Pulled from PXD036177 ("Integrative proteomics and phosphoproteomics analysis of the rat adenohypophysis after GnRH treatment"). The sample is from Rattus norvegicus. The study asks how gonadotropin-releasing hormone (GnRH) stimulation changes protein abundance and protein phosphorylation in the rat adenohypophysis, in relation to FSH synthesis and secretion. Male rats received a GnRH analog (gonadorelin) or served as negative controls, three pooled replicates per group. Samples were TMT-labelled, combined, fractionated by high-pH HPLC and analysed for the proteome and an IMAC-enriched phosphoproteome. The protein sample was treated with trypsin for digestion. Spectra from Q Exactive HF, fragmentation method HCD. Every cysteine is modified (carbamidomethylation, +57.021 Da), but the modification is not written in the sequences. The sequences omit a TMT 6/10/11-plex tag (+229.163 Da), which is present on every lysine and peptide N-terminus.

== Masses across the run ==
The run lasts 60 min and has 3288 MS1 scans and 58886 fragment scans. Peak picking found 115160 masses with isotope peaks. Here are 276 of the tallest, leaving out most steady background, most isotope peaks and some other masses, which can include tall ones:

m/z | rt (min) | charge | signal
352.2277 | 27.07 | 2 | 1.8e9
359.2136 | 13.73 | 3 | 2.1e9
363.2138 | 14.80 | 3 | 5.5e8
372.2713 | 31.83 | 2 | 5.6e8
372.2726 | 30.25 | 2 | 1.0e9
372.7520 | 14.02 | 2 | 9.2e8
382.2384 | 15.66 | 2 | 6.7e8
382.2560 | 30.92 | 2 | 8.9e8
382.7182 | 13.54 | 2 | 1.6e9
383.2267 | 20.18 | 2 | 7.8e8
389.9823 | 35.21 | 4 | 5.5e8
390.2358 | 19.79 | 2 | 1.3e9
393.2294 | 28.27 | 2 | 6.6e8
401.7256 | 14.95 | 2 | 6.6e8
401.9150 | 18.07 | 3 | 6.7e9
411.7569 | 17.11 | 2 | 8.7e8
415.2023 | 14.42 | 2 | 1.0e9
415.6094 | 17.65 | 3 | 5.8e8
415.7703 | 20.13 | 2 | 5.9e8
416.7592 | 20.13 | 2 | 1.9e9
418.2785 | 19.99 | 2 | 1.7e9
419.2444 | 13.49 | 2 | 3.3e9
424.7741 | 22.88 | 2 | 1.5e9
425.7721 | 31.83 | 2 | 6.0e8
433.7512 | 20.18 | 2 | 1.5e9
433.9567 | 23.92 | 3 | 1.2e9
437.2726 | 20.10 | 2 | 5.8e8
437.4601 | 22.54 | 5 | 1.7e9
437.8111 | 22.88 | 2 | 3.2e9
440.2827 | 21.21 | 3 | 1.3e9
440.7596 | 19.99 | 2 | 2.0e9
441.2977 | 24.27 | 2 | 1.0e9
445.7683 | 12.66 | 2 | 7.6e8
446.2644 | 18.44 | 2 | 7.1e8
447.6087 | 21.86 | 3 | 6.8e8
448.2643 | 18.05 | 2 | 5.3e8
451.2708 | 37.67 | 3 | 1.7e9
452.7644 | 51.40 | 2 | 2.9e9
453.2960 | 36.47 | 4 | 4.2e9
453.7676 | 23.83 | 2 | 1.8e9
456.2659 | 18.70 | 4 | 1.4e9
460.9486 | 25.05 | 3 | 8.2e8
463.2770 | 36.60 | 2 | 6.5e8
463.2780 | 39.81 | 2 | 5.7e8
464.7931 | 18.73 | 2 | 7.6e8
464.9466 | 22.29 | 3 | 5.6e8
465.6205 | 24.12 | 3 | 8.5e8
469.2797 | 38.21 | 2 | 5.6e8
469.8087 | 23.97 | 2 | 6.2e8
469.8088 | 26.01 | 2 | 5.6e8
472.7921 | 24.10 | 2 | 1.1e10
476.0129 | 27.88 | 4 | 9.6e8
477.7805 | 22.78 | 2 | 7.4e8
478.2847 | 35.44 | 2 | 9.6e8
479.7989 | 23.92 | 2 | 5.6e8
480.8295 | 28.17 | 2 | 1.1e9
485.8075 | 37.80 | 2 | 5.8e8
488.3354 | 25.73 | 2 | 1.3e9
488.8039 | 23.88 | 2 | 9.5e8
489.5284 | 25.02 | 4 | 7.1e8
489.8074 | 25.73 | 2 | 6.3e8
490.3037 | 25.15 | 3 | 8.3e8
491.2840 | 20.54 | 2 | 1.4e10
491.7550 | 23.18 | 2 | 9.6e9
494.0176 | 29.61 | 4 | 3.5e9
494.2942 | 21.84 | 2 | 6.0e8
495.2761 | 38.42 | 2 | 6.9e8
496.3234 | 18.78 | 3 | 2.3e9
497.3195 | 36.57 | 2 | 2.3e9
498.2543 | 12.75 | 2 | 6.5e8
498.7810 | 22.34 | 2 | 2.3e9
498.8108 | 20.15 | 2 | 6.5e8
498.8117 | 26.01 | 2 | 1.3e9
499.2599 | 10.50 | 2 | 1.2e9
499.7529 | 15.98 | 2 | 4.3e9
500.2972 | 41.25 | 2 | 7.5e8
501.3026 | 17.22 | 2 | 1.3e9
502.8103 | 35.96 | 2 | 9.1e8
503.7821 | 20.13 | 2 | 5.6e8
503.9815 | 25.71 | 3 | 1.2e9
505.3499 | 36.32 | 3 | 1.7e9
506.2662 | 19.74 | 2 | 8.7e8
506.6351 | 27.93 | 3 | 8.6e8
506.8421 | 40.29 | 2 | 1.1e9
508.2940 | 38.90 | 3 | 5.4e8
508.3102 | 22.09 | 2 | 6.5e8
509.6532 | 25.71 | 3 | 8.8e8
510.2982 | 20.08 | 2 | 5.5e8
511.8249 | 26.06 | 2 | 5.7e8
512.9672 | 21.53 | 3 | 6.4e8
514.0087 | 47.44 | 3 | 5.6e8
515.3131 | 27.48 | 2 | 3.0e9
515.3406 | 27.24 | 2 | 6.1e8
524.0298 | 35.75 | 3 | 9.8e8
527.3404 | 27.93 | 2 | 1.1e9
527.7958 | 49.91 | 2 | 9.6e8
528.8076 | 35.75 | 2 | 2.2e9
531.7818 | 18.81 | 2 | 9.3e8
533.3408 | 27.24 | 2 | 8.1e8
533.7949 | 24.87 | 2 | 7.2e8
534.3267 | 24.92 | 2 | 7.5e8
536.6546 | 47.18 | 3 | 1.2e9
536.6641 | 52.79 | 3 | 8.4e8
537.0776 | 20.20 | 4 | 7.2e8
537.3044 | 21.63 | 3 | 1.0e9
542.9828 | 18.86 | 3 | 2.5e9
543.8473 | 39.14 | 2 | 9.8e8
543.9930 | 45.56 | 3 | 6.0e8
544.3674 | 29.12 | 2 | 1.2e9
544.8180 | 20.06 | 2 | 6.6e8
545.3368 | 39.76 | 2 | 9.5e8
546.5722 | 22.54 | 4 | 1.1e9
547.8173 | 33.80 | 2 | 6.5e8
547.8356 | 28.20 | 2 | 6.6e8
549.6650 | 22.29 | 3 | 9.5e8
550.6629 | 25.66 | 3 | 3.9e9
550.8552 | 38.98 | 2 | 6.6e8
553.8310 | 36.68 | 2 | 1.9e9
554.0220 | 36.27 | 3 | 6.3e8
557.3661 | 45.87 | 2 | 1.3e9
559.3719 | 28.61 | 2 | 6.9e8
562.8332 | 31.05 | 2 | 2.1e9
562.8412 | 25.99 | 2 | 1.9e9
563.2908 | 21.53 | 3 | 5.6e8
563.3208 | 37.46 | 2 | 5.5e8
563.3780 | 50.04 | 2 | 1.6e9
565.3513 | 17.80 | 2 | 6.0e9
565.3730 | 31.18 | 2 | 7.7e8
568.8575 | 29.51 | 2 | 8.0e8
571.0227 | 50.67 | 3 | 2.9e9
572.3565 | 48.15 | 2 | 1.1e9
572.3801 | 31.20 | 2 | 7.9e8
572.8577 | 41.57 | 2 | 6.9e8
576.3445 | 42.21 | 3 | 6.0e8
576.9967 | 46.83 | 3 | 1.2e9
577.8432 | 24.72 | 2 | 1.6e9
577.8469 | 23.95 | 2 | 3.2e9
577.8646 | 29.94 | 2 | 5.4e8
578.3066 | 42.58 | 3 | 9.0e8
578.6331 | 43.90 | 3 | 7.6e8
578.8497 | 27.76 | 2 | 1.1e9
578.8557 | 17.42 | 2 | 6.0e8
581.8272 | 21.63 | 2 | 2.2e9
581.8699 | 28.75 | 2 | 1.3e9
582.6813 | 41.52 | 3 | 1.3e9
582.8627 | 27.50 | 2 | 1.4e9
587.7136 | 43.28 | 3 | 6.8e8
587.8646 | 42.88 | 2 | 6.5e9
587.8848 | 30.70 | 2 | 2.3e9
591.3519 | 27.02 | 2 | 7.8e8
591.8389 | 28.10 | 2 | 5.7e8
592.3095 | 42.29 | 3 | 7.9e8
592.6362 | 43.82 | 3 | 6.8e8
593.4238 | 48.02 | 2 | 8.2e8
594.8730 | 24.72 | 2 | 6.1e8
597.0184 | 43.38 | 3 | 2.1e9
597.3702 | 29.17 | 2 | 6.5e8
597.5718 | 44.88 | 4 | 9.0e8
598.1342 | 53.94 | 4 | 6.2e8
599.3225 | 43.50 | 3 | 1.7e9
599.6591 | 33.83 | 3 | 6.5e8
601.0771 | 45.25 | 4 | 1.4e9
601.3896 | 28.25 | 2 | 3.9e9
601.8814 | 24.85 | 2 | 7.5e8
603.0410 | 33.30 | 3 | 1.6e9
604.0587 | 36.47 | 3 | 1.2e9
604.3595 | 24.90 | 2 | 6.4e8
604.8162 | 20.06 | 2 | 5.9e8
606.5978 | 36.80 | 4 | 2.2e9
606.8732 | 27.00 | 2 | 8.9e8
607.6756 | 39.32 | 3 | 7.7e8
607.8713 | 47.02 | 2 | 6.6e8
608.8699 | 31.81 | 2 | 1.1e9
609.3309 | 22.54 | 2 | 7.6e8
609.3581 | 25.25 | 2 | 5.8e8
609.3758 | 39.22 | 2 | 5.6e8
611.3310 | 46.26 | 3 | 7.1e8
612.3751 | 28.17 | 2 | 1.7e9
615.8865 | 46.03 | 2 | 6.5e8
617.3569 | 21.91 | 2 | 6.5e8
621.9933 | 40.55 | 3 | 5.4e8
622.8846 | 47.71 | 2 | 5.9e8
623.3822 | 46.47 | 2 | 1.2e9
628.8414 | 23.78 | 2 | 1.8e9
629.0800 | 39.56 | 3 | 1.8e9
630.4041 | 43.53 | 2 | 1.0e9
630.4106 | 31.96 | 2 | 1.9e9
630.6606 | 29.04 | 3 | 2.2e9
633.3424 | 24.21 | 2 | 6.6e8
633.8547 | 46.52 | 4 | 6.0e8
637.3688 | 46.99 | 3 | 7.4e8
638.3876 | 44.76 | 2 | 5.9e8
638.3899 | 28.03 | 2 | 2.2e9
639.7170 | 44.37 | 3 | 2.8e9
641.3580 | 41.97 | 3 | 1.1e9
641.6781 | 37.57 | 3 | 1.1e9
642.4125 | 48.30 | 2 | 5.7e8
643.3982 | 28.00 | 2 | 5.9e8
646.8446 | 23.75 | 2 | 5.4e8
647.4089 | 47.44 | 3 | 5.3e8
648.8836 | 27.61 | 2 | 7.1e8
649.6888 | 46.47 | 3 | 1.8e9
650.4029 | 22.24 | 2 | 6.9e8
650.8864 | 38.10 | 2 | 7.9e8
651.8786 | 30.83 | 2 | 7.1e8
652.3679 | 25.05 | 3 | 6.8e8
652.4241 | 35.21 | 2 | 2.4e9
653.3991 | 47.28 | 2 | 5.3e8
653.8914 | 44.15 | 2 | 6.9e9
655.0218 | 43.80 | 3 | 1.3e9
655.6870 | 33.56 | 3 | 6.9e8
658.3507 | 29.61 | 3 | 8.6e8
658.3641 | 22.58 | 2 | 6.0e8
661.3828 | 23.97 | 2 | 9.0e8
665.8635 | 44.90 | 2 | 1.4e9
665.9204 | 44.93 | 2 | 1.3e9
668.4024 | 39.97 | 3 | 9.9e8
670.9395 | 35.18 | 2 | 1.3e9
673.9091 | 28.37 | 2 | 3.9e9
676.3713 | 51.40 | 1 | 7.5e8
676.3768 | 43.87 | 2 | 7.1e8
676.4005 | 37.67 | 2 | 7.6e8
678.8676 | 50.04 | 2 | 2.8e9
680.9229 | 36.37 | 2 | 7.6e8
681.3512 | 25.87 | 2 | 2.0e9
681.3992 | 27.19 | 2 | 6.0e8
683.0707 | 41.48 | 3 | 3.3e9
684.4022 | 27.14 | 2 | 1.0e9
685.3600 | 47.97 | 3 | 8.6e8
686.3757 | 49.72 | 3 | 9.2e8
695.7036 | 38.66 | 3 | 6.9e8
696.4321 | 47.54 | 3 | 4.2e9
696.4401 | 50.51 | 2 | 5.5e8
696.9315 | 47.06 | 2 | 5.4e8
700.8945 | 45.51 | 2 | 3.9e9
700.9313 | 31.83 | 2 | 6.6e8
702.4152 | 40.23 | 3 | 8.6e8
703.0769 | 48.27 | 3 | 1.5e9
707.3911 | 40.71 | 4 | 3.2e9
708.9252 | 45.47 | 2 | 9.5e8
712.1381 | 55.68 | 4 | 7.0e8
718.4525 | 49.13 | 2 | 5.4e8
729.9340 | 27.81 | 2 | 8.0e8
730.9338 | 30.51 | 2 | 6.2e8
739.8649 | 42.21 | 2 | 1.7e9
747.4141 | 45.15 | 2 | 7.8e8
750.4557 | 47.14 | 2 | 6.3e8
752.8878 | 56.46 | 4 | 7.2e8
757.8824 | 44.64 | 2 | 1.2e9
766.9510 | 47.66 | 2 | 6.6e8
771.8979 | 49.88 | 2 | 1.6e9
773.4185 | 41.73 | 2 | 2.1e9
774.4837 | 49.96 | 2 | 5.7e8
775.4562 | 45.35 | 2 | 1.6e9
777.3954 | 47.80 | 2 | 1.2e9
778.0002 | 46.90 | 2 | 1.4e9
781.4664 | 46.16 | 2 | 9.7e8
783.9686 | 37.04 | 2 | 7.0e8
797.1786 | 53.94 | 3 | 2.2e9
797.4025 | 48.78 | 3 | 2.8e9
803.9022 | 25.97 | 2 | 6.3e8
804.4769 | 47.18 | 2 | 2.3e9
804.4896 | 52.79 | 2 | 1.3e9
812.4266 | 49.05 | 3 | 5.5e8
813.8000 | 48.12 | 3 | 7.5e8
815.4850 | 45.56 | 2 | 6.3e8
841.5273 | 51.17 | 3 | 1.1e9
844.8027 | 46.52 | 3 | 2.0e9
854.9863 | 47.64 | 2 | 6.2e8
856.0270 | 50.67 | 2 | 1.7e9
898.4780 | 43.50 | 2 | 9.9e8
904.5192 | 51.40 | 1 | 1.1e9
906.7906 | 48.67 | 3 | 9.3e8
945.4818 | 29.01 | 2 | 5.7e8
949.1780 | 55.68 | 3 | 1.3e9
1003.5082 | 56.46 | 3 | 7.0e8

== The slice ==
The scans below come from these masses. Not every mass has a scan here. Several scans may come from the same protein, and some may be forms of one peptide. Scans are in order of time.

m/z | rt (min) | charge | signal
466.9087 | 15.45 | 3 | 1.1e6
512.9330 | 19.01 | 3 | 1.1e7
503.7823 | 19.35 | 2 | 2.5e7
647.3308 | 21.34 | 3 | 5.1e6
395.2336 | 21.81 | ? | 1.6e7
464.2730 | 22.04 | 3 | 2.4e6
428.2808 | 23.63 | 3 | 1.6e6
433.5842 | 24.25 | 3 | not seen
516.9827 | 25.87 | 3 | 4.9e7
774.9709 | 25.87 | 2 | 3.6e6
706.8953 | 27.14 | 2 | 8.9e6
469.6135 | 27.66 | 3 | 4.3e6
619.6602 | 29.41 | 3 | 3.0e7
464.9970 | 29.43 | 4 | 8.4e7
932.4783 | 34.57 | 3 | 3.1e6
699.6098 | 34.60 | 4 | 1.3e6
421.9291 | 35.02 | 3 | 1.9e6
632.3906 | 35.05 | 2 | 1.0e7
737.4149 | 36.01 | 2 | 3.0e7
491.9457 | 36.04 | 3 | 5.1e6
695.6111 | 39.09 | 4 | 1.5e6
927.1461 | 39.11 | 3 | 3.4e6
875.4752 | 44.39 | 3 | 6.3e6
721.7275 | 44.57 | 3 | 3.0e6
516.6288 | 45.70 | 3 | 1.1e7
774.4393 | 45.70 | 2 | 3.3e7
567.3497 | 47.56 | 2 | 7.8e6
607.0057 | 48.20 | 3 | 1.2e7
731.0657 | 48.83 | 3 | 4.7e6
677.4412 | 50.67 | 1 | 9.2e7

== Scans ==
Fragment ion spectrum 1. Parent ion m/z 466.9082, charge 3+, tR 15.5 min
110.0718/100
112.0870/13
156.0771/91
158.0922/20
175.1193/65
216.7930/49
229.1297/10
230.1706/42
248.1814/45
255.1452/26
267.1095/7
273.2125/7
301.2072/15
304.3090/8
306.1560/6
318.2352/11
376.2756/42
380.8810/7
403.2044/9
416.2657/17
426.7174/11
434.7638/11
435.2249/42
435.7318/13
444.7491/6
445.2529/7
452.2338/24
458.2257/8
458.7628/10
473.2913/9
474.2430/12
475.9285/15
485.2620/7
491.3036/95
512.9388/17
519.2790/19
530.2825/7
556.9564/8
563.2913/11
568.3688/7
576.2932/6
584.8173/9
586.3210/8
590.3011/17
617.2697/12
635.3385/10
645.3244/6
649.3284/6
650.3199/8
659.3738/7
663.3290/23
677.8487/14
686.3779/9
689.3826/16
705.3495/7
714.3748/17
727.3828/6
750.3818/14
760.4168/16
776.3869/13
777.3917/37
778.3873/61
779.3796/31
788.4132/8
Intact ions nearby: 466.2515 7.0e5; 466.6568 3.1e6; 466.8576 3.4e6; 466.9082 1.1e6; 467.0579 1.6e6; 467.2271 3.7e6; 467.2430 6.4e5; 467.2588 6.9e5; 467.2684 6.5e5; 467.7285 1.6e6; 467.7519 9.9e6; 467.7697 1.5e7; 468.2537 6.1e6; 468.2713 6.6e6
Sequences that fit: {"TAAWEHAGGNR": "60%"}
Assigned peaks: 110.07 H immonium | 112.09 R-17 immonium | 158.09 y1-17 | 175.12 y1 | 230.17 whole tag | 306.16 y6^2+ | 403.20 y4 | 473.29 b3 | 474.24 y5 | 659.37 b4 | 760.42 a5 | 788.41 b5

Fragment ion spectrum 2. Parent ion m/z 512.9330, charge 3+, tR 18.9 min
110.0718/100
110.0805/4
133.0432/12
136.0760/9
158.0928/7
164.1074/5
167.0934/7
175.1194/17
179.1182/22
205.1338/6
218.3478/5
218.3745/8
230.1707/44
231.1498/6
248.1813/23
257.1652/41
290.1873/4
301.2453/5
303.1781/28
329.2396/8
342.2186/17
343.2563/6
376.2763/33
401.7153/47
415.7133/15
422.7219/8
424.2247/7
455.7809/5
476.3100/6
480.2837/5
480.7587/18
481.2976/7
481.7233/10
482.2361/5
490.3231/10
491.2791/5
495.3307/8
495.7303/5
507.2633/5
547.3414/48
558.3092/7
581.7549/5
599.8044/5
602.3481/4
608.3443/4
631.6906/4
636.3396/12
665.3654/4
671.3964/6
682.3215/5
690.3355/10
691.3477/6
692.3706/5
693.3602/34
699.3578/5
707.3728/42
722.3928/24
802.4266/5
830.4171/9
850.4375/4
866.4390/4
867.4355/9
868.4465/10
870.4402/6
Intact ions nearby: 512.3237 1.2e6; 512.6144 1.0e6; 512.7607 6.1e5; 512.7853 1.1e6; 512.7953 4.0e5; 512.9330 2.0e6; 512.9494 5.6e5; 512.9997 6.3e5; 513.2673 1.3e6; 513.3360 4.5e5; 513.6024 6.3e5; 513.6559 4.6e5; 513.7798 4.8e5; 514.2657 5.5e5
Sequences that fit: {"VFCGHCGNK": "99%"}
Assigned peaks: 110.07 H immonium | 133.04 C(cam) immonium | 230.17 whole tag | 301.25 a1 | 329.24 b1 | 376.28 y1 | 415.71 b5^2+ | 422.72 y5^2+ | 476.31 b2 | 490.32 y2 | 495.73 b6^2+ | 507.26 precursor-17^3+ | 547.34 y3 | 608.34 a3 | 636.34 b3 | 665.37 a4 | 693.36 b4 | 707.37 y4 | 802.43 a5 | 830.42 b5

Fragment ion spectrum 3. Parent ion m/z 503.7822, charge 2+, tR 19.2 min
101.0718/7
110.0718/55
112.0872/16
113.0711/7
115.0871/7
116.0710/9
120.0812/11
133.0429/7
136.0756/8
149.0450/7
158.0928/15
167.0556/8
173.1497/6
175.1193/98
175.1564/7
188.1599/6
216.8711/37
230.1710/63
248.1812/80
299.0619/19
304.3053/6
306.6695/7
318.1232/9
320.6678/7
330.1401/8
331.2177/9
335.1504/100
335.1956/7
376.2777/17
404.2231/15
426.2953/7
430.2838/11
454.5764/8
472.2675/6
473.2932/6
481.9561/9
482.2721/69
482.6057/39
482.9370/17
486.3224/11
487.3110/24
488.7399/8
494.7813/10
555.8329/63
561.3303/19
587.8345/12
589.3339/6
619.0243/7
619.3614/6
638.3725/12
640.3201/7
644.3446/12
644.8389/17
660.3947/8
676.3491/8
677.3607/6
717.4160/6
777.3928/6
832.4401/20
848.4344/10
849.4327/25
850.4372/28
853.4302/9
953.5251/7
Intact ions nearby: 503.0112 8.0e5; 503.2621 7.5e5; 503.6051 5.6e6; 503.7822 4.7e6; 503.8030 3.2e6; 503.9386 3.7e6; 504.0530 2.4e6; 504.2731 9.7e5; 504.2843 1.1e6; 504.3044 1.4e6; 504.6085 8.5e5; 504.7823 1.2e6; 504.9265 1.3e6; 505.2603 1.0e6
Sequences that fit: {"TVMVGDR": "95%"}
Assigned peaks: 112.09 R-17 immonium | 158.09 y1-17 | 175.12 y1 | 230.17 whole tag | 330.14 y3-17 | 331.22 b1 | 430.28 b2 | 494.78 precursor-18^2+ | 561.33 b3 | 660.39 b4 | 676.35 y6 | 717.42 b5 | 832.44 b6

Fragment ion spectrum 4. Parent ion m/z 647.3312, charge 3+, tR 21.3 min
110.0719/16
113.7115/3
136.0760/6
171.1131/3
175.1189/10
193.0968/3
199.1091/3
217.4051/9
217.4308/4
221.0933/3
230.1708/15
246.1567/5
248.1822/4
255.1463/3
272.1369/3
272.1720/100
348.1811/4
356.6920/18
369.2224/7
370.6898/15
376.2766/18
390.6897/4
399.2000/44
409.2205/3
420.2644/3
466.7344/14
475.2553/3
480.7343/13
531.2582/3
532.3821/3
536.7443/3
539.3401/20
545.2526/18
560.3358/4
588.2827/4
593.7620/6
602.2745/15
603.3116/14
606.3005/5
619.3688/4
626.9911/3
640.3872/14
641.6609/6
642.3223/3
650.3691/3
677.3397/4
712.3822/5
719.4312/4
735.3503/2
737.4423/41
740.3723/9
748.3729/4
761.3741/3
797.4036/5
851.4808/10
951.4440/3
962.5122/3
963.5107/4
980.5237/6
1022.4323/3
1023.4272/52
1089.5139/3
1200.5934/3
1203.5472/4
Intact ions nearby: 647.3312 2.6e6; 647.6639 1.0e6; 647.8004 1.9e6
Sequences that fit: {"MQNHGYENPTYK": "99%"}
Assigned peaks: 110.07 H immonium | 136.08 Y immonium | 171.11 internal PT-28 | 193.10 internal GY-28 | 199.11 internal PT | 221.09 internal GY | 230.17 whole tag | 369.22 y4^2+ | 370.69 b4^2+ | 376.28 y1 | 390.69 b5-17^2+ | 399.20 b5^2+ | 480.73 b6^2+ | 536.74 b7-17^2+ | 539.34 y2 | 545.25 b7^2+ | 593.76 b8-17^2+ | 602.27 b8^2+ | 603.31 b3 | 640.39 y3 | 641.66 precursor-17^3+ | 712.38 a4 | 719.43 y4-18 | 737.44 y4 | 740.37 b4 | 797.40 b5 | 851.48 y5 | 962.51 y6-18 | 963.51 y6-17 | 980.52 y6 | 1089.51 b7 | 1200.59 y8 | 1203.55 b8

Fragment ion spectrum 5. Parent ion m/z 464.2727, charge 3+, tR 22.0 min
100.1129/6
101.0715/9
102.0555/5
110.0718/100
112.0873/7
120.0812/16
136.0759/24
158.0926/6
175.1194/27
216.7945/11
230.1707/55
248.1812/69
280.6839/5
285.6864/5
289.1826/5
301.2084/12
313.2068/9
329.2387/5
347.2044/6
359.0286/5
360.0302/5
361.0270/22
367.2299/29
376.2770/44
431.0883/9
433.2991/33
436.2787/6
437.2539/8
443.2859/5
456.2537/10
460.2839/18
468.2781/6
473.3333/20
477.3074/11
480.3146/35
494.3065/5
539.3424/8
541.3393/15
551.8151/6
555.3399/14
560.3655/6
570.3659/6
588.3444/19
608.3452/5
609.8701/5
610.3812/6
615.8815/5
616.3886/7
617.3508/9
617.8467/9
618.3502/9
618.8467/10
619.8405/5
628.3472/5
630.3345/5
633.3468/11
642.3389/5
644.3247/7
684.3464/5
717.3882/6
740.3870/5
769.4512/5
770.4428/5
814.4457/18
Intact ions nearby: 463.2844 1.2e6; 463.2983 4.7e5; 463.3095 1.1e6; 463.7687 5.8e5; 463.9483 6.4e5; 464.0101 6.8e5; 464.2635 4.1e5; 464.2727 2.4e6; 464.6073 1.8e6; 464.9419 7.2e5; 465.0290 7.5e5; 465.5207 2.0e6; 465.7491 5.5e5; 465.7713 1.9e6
Sequences that fit: {"LHPPEDPK": "90%"}
Assigned peaks: 102.06 E immonium | 110.07 H immonium | 230.17 whole tag | 289.18 b3^2+ | 376.28 y1 | 456.25 y6^2+ | 473.33 y2 | 480.31 b2 | 588.34 y3 | 717.39 y4 | 814.45 y5

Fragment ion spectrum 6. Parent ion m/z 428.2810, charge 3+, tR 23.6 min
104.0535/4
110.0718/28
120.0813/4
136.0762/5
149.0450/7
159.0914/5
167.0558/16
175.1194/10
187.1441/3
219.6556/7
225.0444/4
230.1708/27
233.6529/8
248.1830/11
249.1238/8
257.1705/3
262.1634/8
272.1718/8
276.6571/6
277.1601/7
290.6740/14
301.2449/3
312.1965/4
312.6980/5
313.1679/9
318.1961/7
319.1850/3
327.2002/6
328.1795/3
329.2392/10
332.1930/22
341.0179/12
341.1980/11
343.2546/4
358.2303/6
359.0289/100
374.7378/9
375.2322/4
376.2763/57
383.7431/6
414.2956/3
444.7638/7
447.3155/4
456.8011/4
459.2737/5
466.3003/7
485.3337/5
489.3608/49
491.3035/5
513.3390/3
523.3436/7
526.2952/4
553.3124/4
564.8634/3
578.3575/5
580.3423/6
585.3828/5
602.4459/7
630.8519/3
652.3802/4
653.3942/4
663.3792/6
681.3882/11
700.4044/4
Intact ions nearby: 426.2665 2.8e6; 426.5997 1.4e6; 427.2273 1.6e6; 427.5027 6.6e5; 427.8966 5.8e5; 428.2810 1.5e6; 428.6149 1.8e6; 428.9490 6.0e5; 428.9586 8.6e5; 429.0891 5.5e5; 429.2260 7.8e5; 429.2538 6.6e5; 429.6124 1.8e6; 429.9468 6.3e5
Sequences that fit: {"VHGGTILK": "99%"}
Assigned peaks: 110.07 H immonium | 230.17 whole tag | 233.65 b2^2+ | 262.16 b3^2+ | 290.67 b4^2+ | 301.24 a1 | 329.24 b1 | 332.19 b5-18^2+ | 341.20 b5^2+ | 376.28 y1 | 466.30 b2 | 489.36 y2 | 580.34 b4 | 602.45 y3 | 653.39 a5 | 663.38 b5-18 | 681.39 b5

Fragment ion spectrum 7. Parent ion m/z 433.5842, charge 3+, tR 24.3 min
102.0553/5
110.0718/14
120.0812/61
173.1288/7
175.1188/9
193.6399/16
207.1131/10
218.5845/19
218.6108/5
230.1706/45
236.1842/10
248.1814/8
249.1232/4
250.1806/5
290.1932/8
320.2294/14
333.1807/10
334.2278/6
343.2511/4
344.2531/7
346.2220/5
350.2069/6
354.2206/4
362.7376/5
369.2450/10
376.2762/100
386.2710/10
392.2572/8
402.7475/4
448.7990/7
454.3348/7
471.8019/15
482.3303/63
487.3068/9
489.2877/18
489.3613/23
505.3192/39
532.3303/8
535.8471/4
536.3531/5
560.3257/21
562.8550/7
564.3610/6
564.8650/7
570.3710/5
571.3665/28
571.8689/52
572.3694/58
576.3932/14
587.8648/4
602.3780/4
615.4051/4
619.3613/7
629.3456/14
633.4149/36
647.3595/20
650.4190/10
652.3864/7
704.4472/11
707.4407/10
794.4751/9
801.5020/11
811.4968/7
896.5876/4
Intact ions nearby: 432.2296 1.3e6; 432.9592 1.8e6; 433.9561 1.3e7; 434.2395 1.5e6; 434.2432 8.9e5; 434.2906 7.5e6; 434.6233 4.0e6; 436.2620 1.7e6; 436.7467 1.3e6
Sequences that fit: {"TTGASFEK": "98%"}
Assigned peaks: 102.06 E immonium | 120.08 F immonium | 230.17 whole tag | 376.28 y1 | 487.31 y2-18 | 489.29 b3 | 505.32 y2 | 532.33 a4 | 560.33 b4 | 619.36 a5 | 629.35 b5-18 | 647.36 b5 | 652.39 y3
Looks chimeric with: RIPAGSLK (3+), giving 489.36 y2 | 576.39 y3 | 633.41 y4 | 704.45 y5 | 801.50 y6 | 811.50 b6

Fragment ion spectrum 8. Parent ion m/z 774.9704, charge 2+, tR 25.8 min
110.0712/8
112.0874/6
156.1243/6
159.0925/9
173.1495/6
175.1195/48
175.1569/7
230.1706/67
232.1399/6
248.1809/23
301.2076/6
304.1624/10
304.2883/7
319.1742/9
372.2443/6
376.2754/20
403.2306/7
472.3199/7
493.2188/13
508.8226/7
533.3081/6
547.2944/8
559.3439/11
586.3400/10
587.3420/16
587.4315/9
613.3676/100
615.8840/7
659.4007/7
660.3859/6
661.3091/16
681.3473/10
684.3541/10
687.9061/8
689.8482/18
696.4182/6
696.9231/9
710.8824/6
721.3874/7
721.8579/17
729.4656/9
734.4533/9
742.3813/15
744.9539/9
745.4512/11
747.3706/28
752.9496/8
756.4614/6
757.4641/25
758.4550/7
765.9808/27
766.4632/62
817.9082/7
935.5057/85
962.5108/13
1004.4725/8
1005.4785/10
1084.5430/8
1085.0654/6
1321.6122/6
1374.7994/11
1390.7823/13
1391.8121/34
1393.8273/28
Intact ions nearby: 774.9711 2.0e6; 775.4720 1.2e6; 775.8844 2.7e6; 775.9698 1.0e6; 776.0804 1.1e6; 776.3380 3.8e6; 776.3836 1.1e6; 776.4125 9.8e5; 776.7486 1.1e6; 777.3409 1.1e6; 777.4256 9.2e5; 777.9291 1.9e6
Sequences that fit: {"KGCVITISGR": "99%"}
Assigned peaks: 112.09 R-17 immonium | 175.12 y1 | 230.17 whole tag | 232.14 y2 | 319.17 y3 | 508.82 b5^2+ | 533.31 y5 | 559.34 b6^2+ | 587.43 b1 | 615.88 b7^2+ | 659.40 b8^2+ | 687.91 b9^2+ | 745.45 y7 | 766.46 precursor-17^2+ | 962.51 y9 | 1374.80 b9

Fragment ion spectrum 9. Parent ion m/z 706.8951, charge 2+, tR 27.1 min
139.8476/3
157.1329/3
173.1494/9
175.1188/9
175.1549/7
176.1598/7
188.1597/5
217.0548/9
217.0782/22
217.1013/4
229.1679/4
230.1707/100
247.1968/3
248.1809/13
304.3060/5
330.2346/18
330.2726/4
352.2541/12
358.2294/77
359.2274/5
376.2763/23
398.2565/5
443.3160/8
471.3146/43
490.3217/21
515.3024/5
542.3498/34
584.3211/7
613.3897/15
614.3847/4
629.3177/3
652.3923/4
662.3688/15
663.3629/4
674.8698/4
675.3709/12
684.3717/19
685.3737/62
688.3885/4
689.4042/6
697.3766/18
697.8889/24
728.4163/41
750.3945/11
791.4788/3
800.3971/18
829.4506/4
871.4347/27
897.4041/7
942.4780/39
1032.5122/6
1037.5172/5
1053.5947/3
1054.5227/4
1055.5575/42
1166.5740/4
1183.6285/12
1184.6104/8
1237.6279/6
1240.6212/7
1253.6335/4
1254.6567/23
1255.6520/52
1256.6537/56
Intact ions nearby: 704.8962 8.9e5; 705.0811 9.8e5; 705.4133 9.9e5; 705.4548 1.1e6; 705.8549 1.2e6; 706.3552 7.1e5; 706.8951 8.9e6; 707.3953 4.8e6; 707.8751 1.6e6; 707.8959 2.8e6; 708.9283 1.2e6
Sequences that fit: {"QIAMFCGK": "85%"}
Assigned peaks: 230.17 whole tag | 330.23 a1 | 358.23 b1 | 376.28 y1 | 443.32 a2 | 471.31 b2 | 542.35 b3 | 697.89 precursor-18^2+ | 871.43 y5 | 942.48 y6 | 1037.52 b7 | 1055.56 y7

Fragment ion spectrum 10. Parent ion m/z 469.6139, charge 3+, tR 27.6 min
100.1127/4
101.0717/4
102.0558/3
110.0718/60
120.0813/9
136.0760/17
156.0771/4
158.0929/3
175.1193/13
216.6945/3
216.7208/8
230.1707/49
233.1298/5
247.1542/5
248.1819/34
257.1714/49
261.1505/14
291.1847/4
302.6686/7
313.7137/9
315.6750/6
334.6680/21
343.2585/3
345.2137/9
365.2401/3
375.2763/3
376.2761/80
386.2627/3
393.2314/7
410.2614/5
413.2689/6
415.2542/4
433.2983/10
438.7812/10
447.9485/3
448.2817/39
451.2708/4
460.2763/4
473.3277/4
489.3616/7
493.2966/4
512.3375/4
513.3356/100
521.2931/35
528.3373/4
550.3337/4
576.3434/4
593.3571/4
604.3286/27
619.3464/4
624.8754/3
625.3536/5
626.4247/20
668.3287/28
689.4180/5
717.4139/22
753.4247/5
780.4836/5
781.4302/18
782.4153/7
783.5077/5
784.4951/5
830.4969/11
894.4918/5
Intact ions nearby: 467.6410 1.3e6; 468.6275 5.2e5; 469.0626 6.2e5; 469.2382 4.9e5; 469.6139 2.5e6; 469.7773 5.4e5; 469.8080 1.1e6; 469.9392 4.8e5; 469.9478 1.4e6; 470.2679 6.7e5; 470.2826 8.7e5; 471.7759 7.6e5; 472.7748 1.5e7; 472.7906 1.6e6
Sequences that fit: {"YQM[Oxidation]IIHK": "99%"}
Assigned peaks: 101.07 Q immonium | 110.07 H immonium | 136.08 Y immonium | 230.17 whole tag | 257.17 y2^2+ | 313.71 y3^2+ | 365.24 a1 | 376.28 y1 | 393.23 b1 | 448.28 precursor-64^3+ | 493.30 a2 | 513.34 y2 | 521.29 b2 | 604.33 b3-64 | 626.42 y3 | 668.33 b3 | 717.41 b4-64 | 830.50 b5-64 | 894.49 b5

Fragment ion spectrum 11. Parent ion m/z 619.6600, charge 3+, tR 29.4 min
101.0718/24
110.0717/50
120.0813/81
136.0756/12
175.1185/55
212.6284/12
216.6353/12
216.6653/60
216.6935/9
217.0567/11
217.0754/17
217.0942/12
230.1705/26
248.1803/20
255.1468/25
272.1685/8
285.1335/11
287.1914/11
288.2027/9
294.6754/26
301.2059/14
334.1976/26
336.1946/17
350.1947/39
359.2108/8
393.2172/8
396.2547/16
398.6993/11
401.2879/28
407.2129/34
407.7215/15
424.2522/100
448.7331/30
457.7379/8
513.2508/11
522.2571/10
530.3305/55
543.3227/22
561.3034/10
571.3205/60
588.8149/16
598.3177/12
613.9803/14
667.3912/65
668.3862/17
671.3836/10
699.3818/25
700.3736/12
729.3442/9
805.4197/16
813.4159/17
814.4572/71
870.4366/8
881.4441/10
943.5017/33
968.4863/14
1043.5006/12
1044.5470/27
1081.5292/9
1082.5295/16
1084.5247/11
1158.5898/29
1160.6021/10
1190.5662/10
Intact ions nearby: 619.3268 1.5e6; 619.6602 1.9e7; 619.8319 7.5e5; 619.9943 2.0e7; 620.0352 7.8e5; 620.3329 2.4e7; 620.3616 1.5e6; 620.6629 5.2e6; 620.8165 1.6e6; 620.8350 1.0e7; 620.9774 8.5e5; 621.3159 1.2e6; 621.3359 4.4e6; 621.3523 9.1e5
Sequences that fit: {"GHFQNTEFHELIR": "99%"}
Assigned peaks: 101.07 Q immonium | 110.07 H immonium | 120.08 F immonium | 175.12 y1 | 212.63 b2^2+ | 230.17 whole tag | 285.13 internal HF | 287.19 b1 | 288.20 y2 | 334.20 y5^2+ | 350.19 b4^2+ | 396.25 a2 | 398.70 b5-17^2+ | 401.29 y3 | 407.21 b5^2+ | 424.25 b2 | 448.73 b6-18^2+ | 457.74 b6^2+ | 513.25 b7-18^2+ | 522.26 b7^2+ | 530.33 y4 | 543.32 a3 | 571.32 b3 | 613.98 precursor-17^3+ | 667.39 y5 | 671.38 a4 | 699.38 b4 | 813.42 b5 | 814.46 y6 | 943.50 y7 | 1043.50 b7 | 1044.55 y8 | 1158.59 y9 | 1190.57 b8

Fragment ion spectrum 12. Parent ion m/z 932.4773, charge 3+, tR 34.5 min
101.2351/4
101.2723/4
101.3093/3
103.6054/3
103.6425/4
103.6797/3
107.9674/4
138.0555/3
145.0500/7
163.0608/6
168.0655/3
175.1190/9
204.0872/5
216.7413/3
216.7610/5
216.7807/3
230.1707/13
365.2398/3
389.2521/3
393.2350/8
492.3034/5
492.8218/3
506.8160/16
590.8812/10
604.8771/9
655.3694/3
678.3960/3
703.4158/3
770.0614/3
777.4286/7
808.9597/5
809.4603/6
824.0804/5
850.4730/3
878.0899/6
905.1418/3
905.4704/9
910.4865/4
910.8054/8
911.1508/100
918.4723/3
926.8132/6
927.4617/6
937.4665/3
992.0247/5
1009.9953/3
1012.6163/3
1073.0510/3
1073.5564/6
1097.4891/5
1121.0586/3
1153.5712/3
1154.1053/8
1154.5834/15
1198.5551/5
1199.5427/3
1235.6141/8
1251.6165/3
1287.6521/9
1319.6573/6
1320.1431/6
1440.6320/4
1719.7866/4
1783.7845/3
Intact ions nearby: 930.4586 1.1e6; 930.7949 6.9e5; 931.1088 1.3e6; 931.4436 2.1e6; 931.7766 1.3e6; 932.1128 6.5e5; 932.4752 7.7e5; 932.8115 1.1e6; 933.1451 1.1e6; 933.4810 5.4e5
Sequences that fit: {"YVYKPVM[Oxidation]NQTCCPQYTIR": "99%"}
Assigned peaks: 175.12 y1 | 230.17 whole tag | 365.24 a1 | 389.25 y3 | 393.24 b1 | 492.30 b2 | 506.82 b4^2+ | 604.88 b6^2+ | 655.37 b3 | 678.40 b7^2+ | 777.43 y6 | 926.81 precursor-17^3+ | 937.47 y7 | 1010.00 b12^2+ | 1012.62 b4 | 1097.49 y8 | 1440.63 y11 | 1783.78 y14

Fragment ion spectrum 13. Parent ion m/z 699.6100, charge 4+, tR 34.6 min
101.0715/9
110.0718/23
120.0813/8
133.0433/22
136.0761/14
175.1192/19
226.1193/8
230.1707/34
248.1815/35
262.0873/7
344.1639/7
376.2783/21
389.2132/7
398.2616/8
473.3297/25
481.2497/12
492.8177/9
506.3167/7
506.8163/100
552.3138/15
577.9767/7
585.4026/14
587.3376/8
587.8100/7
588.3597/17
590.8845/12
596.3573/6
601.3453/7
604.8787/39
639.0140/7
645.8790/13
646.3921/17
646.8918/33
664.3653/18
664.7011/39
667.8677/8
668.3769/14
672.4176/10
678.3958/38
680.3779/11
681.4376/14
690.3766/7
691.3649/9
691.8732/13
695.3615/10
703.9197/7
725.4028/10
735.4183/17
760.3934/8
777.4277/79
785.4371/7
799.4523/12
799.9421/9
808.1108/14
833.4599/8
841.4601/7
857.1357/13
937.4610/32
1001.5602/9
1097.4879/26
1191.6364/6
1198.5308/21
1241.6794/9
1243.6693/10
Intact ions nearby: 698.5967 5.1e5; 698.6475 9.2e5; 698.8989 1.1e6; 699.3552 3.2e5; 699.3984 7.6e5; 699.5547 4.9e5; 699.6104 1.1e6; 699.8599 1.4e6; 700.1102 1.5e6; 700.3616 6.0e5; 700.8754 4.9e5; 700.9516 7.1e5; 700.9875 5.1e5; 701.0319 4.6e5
Same neutral mass as scan 12, in a different charge state and at about the same time. The peaks in common include scan 12's b4^2+, b6^2+, b7^2+, y1, y6, y7 and y8.
Sequences that fit: {"YVYKPVM[Oxidation]NQTCCPQYTIR": "99%"}
Assigned peaks: 101.07 Q immonium | 133.04 C(cam) immonium | 136.08 Y immonium | 175.12 y1 | 226.12 internal PQ | 230.17 whole tag | 262.09 internal M[Oxidation]N | 344.16 internal PVM[Oxidation] | 389.21 y6^2+ | 506.82 b4^2+ | 552.31 y4 | 596.36 b6-17^2+ | 604.88 b6^2+ | 678.40 b7^2+ | 680.38 y5 | 695.36 precursor-17^4+ | 735.42 b8^2+ | 760.39 y6-17 | 777.43 y6 | 799.45 b9^2+ | 841.46 b10-17^2+ | 937.46 y7 | 1097.49 y8 | 1198.53 y9

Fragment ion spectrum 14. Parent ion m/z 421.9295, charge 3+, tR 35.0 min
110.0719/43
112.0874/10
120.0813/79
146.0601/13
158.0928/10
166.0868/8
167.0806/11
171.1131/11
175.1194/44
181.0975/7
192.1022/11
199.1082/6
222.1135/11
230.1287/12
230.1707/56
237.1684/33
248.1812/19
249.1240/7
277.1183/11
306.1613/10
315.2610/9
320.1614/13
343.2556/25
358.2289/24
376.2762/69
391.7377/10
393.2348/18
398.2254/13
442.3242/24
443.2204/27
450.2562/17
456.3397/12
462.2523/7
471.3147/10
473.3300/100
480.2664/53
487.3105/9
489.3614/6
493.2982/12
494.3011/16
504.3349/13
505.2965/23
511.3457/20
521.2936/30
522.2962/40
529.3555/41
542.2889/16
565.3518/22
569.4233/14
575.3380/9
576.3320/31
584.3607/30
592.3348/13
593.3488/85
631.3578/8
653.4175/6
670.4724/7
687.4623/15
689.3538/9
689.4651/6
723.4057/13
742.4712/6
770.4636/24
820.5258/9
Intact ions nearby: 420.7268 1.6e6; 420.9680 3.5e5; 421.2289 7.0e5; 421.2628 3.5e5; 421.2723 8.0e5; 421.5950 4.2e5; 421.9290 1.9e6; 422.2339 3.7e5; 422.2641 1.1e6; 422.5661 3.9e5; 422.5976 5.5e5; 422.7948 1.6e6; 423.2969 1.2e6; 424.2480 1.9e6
Sequences that fit: {"YSLPTPK": "95%"}
Assigned peaks: 230.17 whole tag | 237.17 y2^2+ | 376.28 y1 | 393.23 b1 | 462.25 b2-18 | 473.33 y2 | 480.27 b2 | 565.35 a3 | 575.34 b3-18 | 593.35 b3 | 653.42 y4-18
Looks chimeric with: QFAFVHMR (3+), giving 175.12 y1 | 306.16 y2 | 443.22 y3 | 505.30 b2 | 542.29 y4 | 576.33 b3 | 689.35 y5 | 723.41 b4

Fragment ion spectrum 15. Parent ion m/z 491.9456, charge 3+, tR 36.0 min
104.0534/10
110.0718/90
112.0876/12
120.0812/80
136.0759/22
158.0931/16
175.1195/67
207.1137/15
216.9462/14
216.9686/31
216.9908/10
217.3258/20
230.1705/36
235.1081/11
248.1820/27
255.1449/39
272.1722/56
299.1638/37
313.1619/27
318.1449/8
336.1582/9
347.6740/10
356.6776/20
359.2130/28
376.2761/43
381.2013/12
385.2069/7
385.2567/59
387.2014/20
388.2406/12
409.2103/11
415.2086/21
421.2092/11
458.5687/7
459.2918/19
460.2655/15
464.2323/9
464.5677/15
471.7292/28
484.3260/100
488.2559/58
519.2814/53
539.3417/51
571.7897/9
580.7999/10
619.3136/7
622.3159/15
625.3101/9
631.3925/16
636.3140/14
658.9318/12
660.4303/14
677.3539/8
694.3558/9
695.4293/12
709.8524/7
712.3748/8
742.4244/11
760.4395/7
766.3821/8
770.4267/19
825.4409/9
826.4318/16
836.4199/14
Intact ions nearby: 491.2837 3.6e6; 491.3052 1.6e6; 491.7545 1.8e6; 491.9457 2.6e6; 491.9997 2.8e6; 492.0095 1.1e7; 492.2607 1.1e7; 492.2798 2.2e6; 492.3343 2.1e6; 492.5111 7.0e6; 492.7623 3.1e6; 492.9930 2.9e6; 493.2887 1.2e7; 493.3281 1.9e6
Sequences that fit: {"SAMPYGVYK": "90%"}
Assigned peaks: 104.05 M immonium | 136.08 Y immonium | 230.17 whole tag | 376.28 y1 | 388.24 b2 | 519.28 b3 | 539.34 y2 | 695.43 y4 | 836.42 b6

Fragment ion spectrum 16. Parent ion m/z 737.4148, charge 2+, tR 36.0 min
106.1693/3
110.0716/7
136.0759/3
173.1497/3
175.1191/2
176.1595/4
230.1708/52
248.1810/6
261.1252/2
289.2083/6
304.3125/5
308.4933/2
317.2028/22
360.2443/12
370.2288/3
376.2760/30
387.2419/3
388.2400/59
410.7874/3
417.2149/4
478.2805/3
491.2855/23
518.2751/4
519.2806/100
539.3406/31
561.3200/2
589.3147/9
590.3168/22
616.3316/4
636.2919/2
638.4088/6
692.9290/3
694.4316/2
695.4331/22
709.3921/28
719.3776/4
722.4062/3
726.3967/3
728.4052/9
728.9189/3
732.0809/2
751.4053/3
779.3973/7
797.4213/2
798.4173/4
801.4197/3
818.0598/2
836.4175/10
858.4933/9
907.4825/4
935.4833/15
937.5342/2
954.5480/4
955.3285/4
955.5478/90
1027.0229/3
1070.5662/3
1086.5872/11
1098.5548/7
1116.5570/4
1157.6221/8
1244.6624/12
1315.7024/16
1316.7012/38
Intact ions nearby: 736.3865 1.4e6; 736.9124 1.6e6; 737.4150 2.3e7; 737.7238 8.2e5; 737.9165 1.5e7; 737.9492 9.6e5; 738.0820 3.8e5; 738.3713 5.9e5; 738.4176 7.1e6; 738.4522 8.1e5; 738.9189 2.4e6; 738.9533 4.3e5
Same neutral mass as scan 15, in a different charge state and at about the same time. The peaks in common include that scan's b2, b3, b6, y1, y2 and y4.
Sequences that fit: {"SAMPYGVYK": "99%"}
Assigned peaks: 136.08 Y immonium | 230.17 whole tag | 261.13 internal PY | 289.21 a1 | 317.20 b1 | 360.24 a2 | 370.23 b2-18 | 376.28 y1 | 388.24 b2 | 417.21 internal PYGV | 478.28 y6^2+ | 491.29 a3 | 519.28 b3 | 539.34 y2 | 616.33 b4 | 638.41 y3 | 695.43 y4 | 728.41 precursor-18^2+ | 751.41 a5 | 779.40 b5 | 836.42 b6 | 858.49 y5 | 935.48 b7 | 955.55 y6 | 1086.59 y7 | 1098.55 b8 | 1157.62 y8

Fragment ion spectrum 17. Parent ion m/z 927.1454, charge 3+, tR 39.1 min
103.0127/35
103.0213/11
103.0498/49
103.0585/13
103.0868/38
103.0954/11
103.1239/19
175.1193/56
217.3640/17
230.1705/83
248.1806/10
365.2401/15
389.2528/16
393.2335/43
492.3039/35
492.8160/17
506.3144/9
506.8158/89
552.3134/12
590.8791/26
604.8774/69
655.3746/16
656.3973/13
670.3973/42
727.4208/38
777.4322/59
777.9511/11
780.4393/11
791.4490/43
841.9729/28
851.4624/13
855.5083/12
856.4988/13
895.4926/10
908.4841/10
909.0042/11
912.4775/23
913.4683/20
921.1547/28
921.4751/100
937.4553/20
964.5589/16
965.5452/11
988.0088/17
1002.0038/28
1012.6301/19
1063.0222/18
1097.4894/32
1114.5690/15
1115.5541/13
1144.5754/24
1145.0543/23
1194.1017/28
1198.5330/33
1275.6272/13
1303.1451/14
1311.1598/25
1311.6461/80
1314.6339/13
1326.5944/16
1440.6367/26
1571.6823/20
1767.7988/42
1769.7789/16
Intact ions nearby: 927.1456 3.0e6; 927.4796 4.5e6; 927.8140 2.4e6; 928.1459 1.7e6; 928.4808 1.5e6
Against scan 12, this peptide measures about 16.00 Da lighter. Recurring here: that scan's b4^2+, b6^2+, y1, y3, y6, y7, y8 and y11. Shifted by that mass, divided by the ion's charge: scan 12's b7^2+ to 670.40, b12^2+ to 1002.00, y14 to 1767.80.
Sequences that fit: {"YVYKPVMNQTCCPQYTIR": "99%"}
Assigned peaks: 175.12 y1 | 230.17 whole tag | 365.24 a1 | 389.25 y3 | 393.23 b1 | 492.30 b2 | 506.82 b4^2+ | 552.31 y4 | 604.88 b6^2+ | 655.37 b3 | 670.40 b7^2+ | 727.42 b8^2+ | 777.43 y6 | 791.45 b9^2+ | 841.97 b10^2+ | 913.47 b11-17^2+ | 921.48 precursor-17^3+ | 937.46 y7 | 1002.00 b12^2+ | 1012.63 b4 | 1063.02 y15^2+ | 1097.49 y8 | 1114.57 b14^2+ | 1144.58 y16^2+ | 1194.10 y17^2+ | 1198.53 y9 | 1303.15 b17^2+ | 1326.59 y10 | 1440.64 y11 | 1571.68 y12 | 1767.80 y14

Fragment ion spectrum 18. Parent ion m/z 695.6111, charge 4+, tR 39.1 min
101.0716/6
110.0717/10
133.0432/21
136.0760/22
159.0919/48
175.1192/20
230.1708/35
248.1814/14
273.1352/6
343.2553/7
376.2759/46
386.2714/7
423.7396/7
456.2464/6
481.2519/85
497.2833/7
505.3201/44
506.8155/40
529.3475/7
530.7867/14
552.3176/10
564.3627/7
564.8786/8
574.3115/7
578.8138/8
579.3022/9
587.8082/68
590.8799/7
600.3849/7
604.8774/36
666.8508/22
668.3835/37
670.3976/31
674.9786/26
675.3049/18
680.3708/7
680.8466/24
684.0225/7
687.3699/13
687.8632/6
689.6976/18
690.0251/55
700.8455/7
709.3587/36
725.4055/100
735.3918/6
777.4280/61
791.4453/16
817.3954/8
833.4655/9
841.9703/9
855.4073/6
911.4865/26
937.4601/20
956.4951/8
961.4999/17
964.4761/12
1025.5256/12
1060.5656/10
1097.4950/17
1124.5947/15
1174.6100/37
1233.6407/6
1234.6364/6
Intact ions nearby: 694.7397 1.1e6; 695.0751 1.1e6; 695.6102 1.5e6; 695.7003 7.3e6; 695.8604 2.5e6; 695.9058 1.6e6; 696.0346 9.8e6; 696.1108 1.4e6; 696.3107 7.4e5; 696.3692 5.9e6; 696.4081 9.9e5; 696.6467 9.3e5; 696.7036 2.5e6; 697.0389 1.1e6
The same neutral mass as scan 17, in a different charge state and at about the same time. The peaks in common include scan 17's b7^2+, b9^2+, b10^2+, y1, y4, y6, y7 and y8.
Sequences that fit: {"YVYKPVMNQTCCPQYTIR": "99%"}
Assigned peaks: 101.07 Q immonium | 133.04 C(cam) immonium | 136.08 Y immonium | 175.12 y1 | 230.17 whole tag | 506.82 b4^2+ | 552.32 y4 | 604.88 b6^2+ | 670.40 b7^2+ | 680.37 y5 | 777.43 y6 | 791.45 b9^2+ | 833.47 b10-17^2+ | 841.97 b10^2+ | 937.46 y7 | 1097.50 y8
Looks chimeric with: RPFSEDVNWGYEK (3+), giving 376.28 y1 | 505.32 y2 | 668.38 y3 | 725.41 y4 | 911.49 y5 | 961.50 b6 | 1025.53 y6 | 1060.57 b7 | 1124.59 y7 | 1174.61 b8

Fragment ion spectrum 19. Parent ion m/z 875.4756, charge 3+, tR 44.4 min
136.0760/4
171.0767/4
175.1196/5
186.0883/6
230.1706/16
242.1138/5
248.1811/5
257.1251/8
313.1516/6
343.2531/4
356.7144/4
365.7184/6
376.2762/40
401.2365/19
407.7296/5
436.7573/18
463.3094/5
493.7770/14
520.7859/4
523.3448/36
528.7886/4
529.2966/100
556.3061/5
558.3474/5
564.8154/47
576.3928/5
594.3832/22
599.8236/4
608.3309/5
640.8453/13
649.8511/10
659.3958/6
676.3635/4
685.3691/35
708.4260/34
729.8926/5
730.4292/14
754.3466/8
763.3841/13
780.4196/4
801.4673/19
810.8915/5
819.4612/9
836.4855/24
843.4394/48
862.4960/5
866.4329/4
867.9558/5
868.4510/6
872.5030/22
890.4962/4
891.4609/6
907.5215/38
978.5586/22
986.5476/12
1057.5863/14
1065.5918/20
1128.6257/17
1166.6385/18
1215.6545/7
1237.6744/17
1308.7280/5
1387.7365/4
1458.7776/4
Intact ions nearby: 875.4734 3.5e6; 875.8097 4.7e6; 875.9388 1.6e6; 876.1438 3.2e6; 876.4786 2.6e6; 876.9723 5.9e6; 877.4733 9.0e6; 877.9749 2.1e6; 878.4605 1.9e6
Sequences that fit: {"TVQTAAANAASTAATSAAQNAFK": "99%"}
Assigned peaks: 186.09 internal AN | 230.17 whole tag | 257.13 internal AAN | 376.28 y1 | 523.34 y2 | 558.35 b3 | 594.38 y3 | 659.40 b4 | 708.43 y4 | 730.43 b5 | 801.47 b6 | 819.46 y5-17 | 836.49 y5 | 867.96 y16-18^2+ | 868.45 y16-17^2+ | 872.50 b7 | 890.50 y6-17 | 907.52 y6 | 978.56 y7 | 986.55 b8 | 1057.59 b9 | 1065.59 y8 | 1128.63 b10 | 1166.64 y9 | 1215.65 b11 | 1237.67 y10 | 1387.74 b13 | 1458.78 b14

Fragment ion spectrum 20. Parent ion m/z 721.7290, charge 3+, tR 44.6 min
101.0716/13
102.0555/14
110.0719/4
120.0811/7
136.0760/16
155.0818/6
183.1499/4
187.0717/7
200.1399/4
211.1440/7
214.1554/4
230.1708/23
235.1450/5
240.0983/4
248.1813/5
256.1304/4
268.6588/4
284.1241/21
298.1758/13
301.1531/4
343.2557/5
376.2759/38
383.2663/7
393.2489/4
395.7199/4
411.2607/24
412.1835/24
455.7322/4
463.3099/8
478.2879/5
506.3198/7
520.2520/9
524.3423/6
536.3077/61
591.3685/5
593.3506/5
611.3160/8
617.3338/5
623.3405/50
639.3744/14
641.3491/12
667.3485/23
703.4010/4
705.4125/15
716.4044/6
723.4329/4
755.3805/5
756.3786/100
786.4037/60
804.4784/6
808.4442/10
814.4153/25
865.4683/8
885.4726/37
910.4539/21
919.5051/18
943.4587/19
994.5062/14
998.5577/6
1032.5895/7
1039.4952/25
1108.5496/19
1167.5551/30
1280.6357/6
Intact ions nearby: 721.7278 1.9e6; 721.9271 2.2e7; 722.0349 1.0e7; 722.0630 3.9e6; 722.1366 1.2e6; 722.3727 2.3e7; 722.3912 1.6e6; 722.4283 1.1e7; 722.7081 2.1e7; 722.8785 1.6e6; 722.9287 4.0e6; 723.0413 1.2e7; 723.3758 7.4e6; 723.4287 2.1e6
Sequences that fit: {"ETLENQNLYLVGASNIR": "60%"}
Assigned peaks: 101.07 Q immonium | 102.06 E immonium | 136.08 Y immonium | 230.17 whole tag | 617.33 y6 | 716.40 y7

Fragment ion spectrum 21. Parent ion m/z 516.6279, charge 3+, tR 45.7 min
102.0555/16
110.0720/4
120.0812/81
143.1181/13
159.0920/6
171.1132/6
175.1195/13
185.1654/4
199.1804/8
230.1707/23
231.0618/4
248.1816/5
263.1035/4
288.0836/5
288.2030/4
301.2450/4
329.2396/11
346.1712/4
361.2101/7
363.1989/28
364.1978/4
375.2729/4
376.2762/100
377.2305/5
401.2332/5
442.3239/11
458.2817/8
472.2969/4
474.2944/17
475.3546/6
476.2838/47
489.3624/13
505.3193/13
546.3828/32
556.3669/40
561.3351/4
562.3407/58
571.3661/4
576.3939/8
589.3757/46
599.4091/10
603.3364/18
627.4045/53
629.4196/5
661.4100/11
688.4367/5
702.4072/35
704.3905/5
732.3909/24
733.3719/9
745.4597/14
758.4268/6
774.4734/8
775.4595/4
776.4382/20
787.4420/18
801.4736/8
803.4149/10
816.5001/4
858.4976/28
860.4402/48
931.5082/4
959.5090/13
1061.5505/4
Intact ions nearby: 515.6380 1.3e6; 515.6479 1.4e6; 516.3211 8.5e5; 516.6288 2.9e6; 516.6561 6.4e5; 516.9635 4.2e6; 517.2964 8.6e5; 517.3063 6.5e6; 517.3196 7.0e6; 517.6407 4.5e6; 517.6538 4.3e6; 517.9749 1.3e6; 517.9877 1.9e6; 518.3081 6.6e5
Sequences that fit: {"MIEEAGVIISTR": "99%"}
Assigned peaks: 102.06 E immonium | 175.12 y1 | 230.17 whole tag | 346.17 y3-17 | 361.21 b1 | 363.20 y3 | 474.29 b2 | 476.28 y4 | 571.37 y5-18 | 589.38 y5 | 603.34 b3 | 688.44 y6 | 704.39 a4 | 732.39 b4 | 745.46 y7 | 803.41 b5 | 816.50 y8 | 860.44 b6 | 931.51 a7 | 959.51 b7
Looks chimeric with: VINAFDDGLK (3+), giving 376.28 y1 | 442.32 b2 | 489.36 y2 | 546.38 y3 | 556.37 b3 | 627.40 b4 | 661.41 y4 | 774.47 b5 | 776.44 y5 | 1061.55 b8

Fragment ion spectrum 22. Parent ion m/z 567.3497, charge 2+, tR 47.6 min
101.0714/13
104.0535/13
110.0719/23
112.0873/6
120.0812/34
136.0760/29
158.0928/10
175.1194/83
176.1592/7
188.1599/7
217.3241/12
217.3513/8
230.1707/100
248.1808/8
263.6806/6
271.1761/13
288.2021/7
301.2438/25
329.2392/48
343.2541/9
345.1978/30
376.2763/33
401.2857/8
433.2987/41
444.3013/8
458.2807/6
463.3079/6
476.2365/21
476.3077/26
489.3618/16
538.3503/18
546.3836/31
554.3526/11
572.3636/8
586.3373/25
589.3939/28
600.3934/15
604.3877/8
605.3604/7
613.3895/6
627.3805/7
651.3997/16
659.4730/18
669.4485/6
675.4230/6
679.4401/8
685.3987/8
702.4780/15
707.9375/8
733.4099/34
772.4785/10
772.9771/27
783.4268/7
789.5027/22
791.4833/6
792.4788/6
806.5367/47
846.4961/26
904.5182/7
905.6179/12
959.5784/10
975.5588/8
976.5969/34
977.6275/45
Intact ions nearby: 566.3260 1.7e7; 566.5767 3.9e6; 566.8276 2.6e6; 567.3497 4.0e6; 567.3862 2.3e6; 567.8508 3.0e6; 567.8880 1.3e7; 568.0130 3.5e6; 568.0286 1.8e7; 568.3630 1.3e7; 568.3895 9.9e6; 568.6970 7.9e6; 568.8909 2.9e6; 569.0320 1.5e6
Sequences that fit: {"DLQFLLR": "99%"}
Assigned peaks: 101.07 Q immonium | 112.09 R-17 immonium | 120.08 F immonium | 158.09 y1-17 | 175.12 y1 | 230.17 whole tag | 271.18 y2-17 | 288.20 y2 | 345.20 b1 | 401.29 y3 | 458.28 b2 | 586.34 b3 | 733.41 b4 | 772.48 y6-17 | 789.50 y6 | 846.50 b5 | 959.58 b6

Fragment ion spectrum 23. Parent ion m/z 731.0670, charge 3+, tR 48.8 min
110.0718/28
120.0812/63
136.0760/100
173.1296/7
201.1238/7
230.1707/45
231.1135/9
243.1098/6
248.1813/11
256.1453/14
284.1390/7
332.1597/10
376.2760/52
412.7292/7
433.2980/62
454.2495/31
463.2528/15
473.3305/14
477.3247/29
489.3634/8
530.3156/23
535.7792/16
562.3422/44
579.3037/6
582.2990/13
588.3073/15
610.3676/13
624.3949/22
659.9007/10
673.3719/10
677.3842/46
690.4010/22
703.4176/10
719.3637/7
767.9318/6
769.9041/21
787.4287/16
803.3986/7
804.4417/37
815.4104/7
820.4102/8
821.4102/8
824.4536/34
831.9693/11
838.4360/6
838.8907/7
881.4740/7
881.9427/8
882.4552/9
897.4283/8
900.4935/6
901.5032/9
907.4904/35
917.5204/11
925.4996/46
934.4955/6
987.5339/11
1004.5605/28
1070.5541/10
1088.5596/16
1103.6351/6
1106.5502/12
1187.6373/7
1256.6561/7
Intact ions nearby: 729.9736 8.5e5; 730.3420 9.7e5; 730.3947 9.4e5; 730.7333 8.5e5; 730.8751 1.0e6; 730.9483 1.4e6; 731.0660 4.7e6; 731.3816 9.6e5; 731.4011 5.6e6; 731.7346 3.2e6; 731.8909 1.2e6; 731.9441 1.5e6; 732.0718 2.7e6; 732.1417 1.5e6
Sequences that fit: {"AASAFFTYVSLNQEGK": "99%"}
Assigned peaks: 120.08 F immonium | 136.08 Y immonium | 173.13 internal SL-28 | 201.12 internal SL | 230.17 whole tag | 243.11 internal NQ | 376.28 y1 | 433.30 y2 | 530.32 b4 | 562.34 y3 | 673.37 y4-17 | 677.38 b5 | 690.40 y4 | 804.44 y5 | 824.45 b6 | 900.49 y6-17 | 907.49 b7-18 | 917.52 y6 | 925.50 b7 | 987.53 y7-17 | 1004.56 y7 | 1070.55 b8-18 | 1088.56 b8 | 1103.64 y8 | 1187.64 b9 | 1256.66 b10-18

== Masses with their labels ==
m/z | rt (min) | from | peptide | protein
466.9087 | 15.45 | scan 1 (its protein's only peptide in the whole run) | TAAWEHAGGNR (uncertain) | Micall2, if the peptide is right (rests on one peptide)
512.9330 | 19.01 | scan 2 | VFCGHCGNK | Nob1
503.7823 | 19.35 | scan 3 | TVMVGDR | Pgp
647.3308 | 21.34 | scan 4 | MQNHGYENPTYK | Aplp2
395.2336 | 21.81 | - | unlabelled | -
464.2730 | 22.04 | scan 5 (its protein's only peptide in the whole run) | LHPPEDPK | Dpf3 (rests on one peptide)
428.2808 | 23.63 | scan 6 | VHGGTILK | Acot7
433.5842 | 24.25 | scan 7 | TTGASFEK | Scamp1
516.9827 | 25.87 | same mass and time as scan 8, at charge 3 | KGCVITISGR | Acot7
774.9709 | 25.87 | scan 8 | KGCVITISGR | Acot7
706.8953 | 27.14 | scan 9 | QIAMFCGK | Aplp2 (or a close relative)
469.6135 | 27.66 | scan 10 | YQM[Oxidation]IIHK | Ate1
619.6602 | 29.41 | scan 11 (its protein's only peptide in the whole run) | GHFQNTEFHELIR | Rbbp9 (rests on one peptide)
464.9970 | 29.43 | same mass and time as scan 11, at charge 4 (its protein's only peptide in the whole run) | GHFQNTEFHELIR | Rbbp9 (rests on one peptide)
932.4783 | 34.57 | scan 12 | YVYKPVM[Oxidation]NQTCCPQYTIR | Ate1
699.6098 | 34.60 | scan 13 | YVYKPVM[Oxidation]NQTCCPQYTIR | Ate1
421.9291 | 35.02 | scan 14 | YSLPTPK | Nob1
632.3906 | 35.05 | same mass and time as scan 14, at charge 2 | YSLPTPK | Nob1
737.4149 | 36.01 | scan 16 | SAMPYGVYK | Ate1
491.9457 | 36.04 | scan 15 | SAMPYGVYK | Ate1
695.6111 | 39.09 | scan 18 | YVYKPVMNQTCCPQYTIR | Ate1
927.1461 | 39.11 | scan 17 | YVYKPVMNQTCCPQYTIR | Ate1
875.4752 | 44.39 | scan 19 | TVQTAAANAASTAATSAAQNAFK | Scamp1
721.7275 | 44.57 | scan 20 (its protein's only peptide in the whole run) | ETLENQNLYLVGASNIR (uncertain) | Ano10, if the peptide is right (rests on one peptide)
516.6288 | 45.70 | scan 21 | MIEEAGVIISTR | Acot7
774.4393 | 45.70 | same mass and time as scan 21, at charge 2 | MIEEAGVIISTR | Acot7
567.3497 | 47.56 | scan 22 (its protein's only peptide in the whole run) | DLQFLLR | Mgat5 (rests on one peptide)
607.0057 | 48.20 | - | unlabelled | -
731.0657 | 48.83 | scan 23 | AASAFFTYVSLNQEGK | Acot7
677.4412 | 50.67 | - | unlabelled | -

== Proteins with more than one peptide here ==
- Scans 2 and 14: 2 peptides of RNA-binding protein NOB1 (Nob1, Q6VEU1). These scans cover residues 281-289 and 322-328 of its 410 residues.
- Scans 4 and 9: 2 peptides of Amyloid beta precursor like protein 2 (Aplp2, P15943). These scans cover residues 51-58 and 747-758 of its 765 residues. 1 of the peptides could also come from a close relative.
- Scans 6, 8, 21 and 23: 4 peptides of Cytosolic acyl coenzyme A thioester hydrolase (Acot7, Q64559). These scans cover residues 72-91, 287-296 and 326-341 of its 381 residues.
- Scans 7 and 19: 2 peptides of Secretory carrier-associated membrane protein 1 (Scamp1, P56603). These scans cover residues 291-298 and 312-334 of its 338 residues.
- Scans 10, 12, 13, 15, 16, 17 and 18: 3 peptides of Arginyl-tRNA--protein transferase 1 (Ate1, A0A8I6AL43). These scans cover residues 61-78, 300-306 and 523-531 of its 563 residues.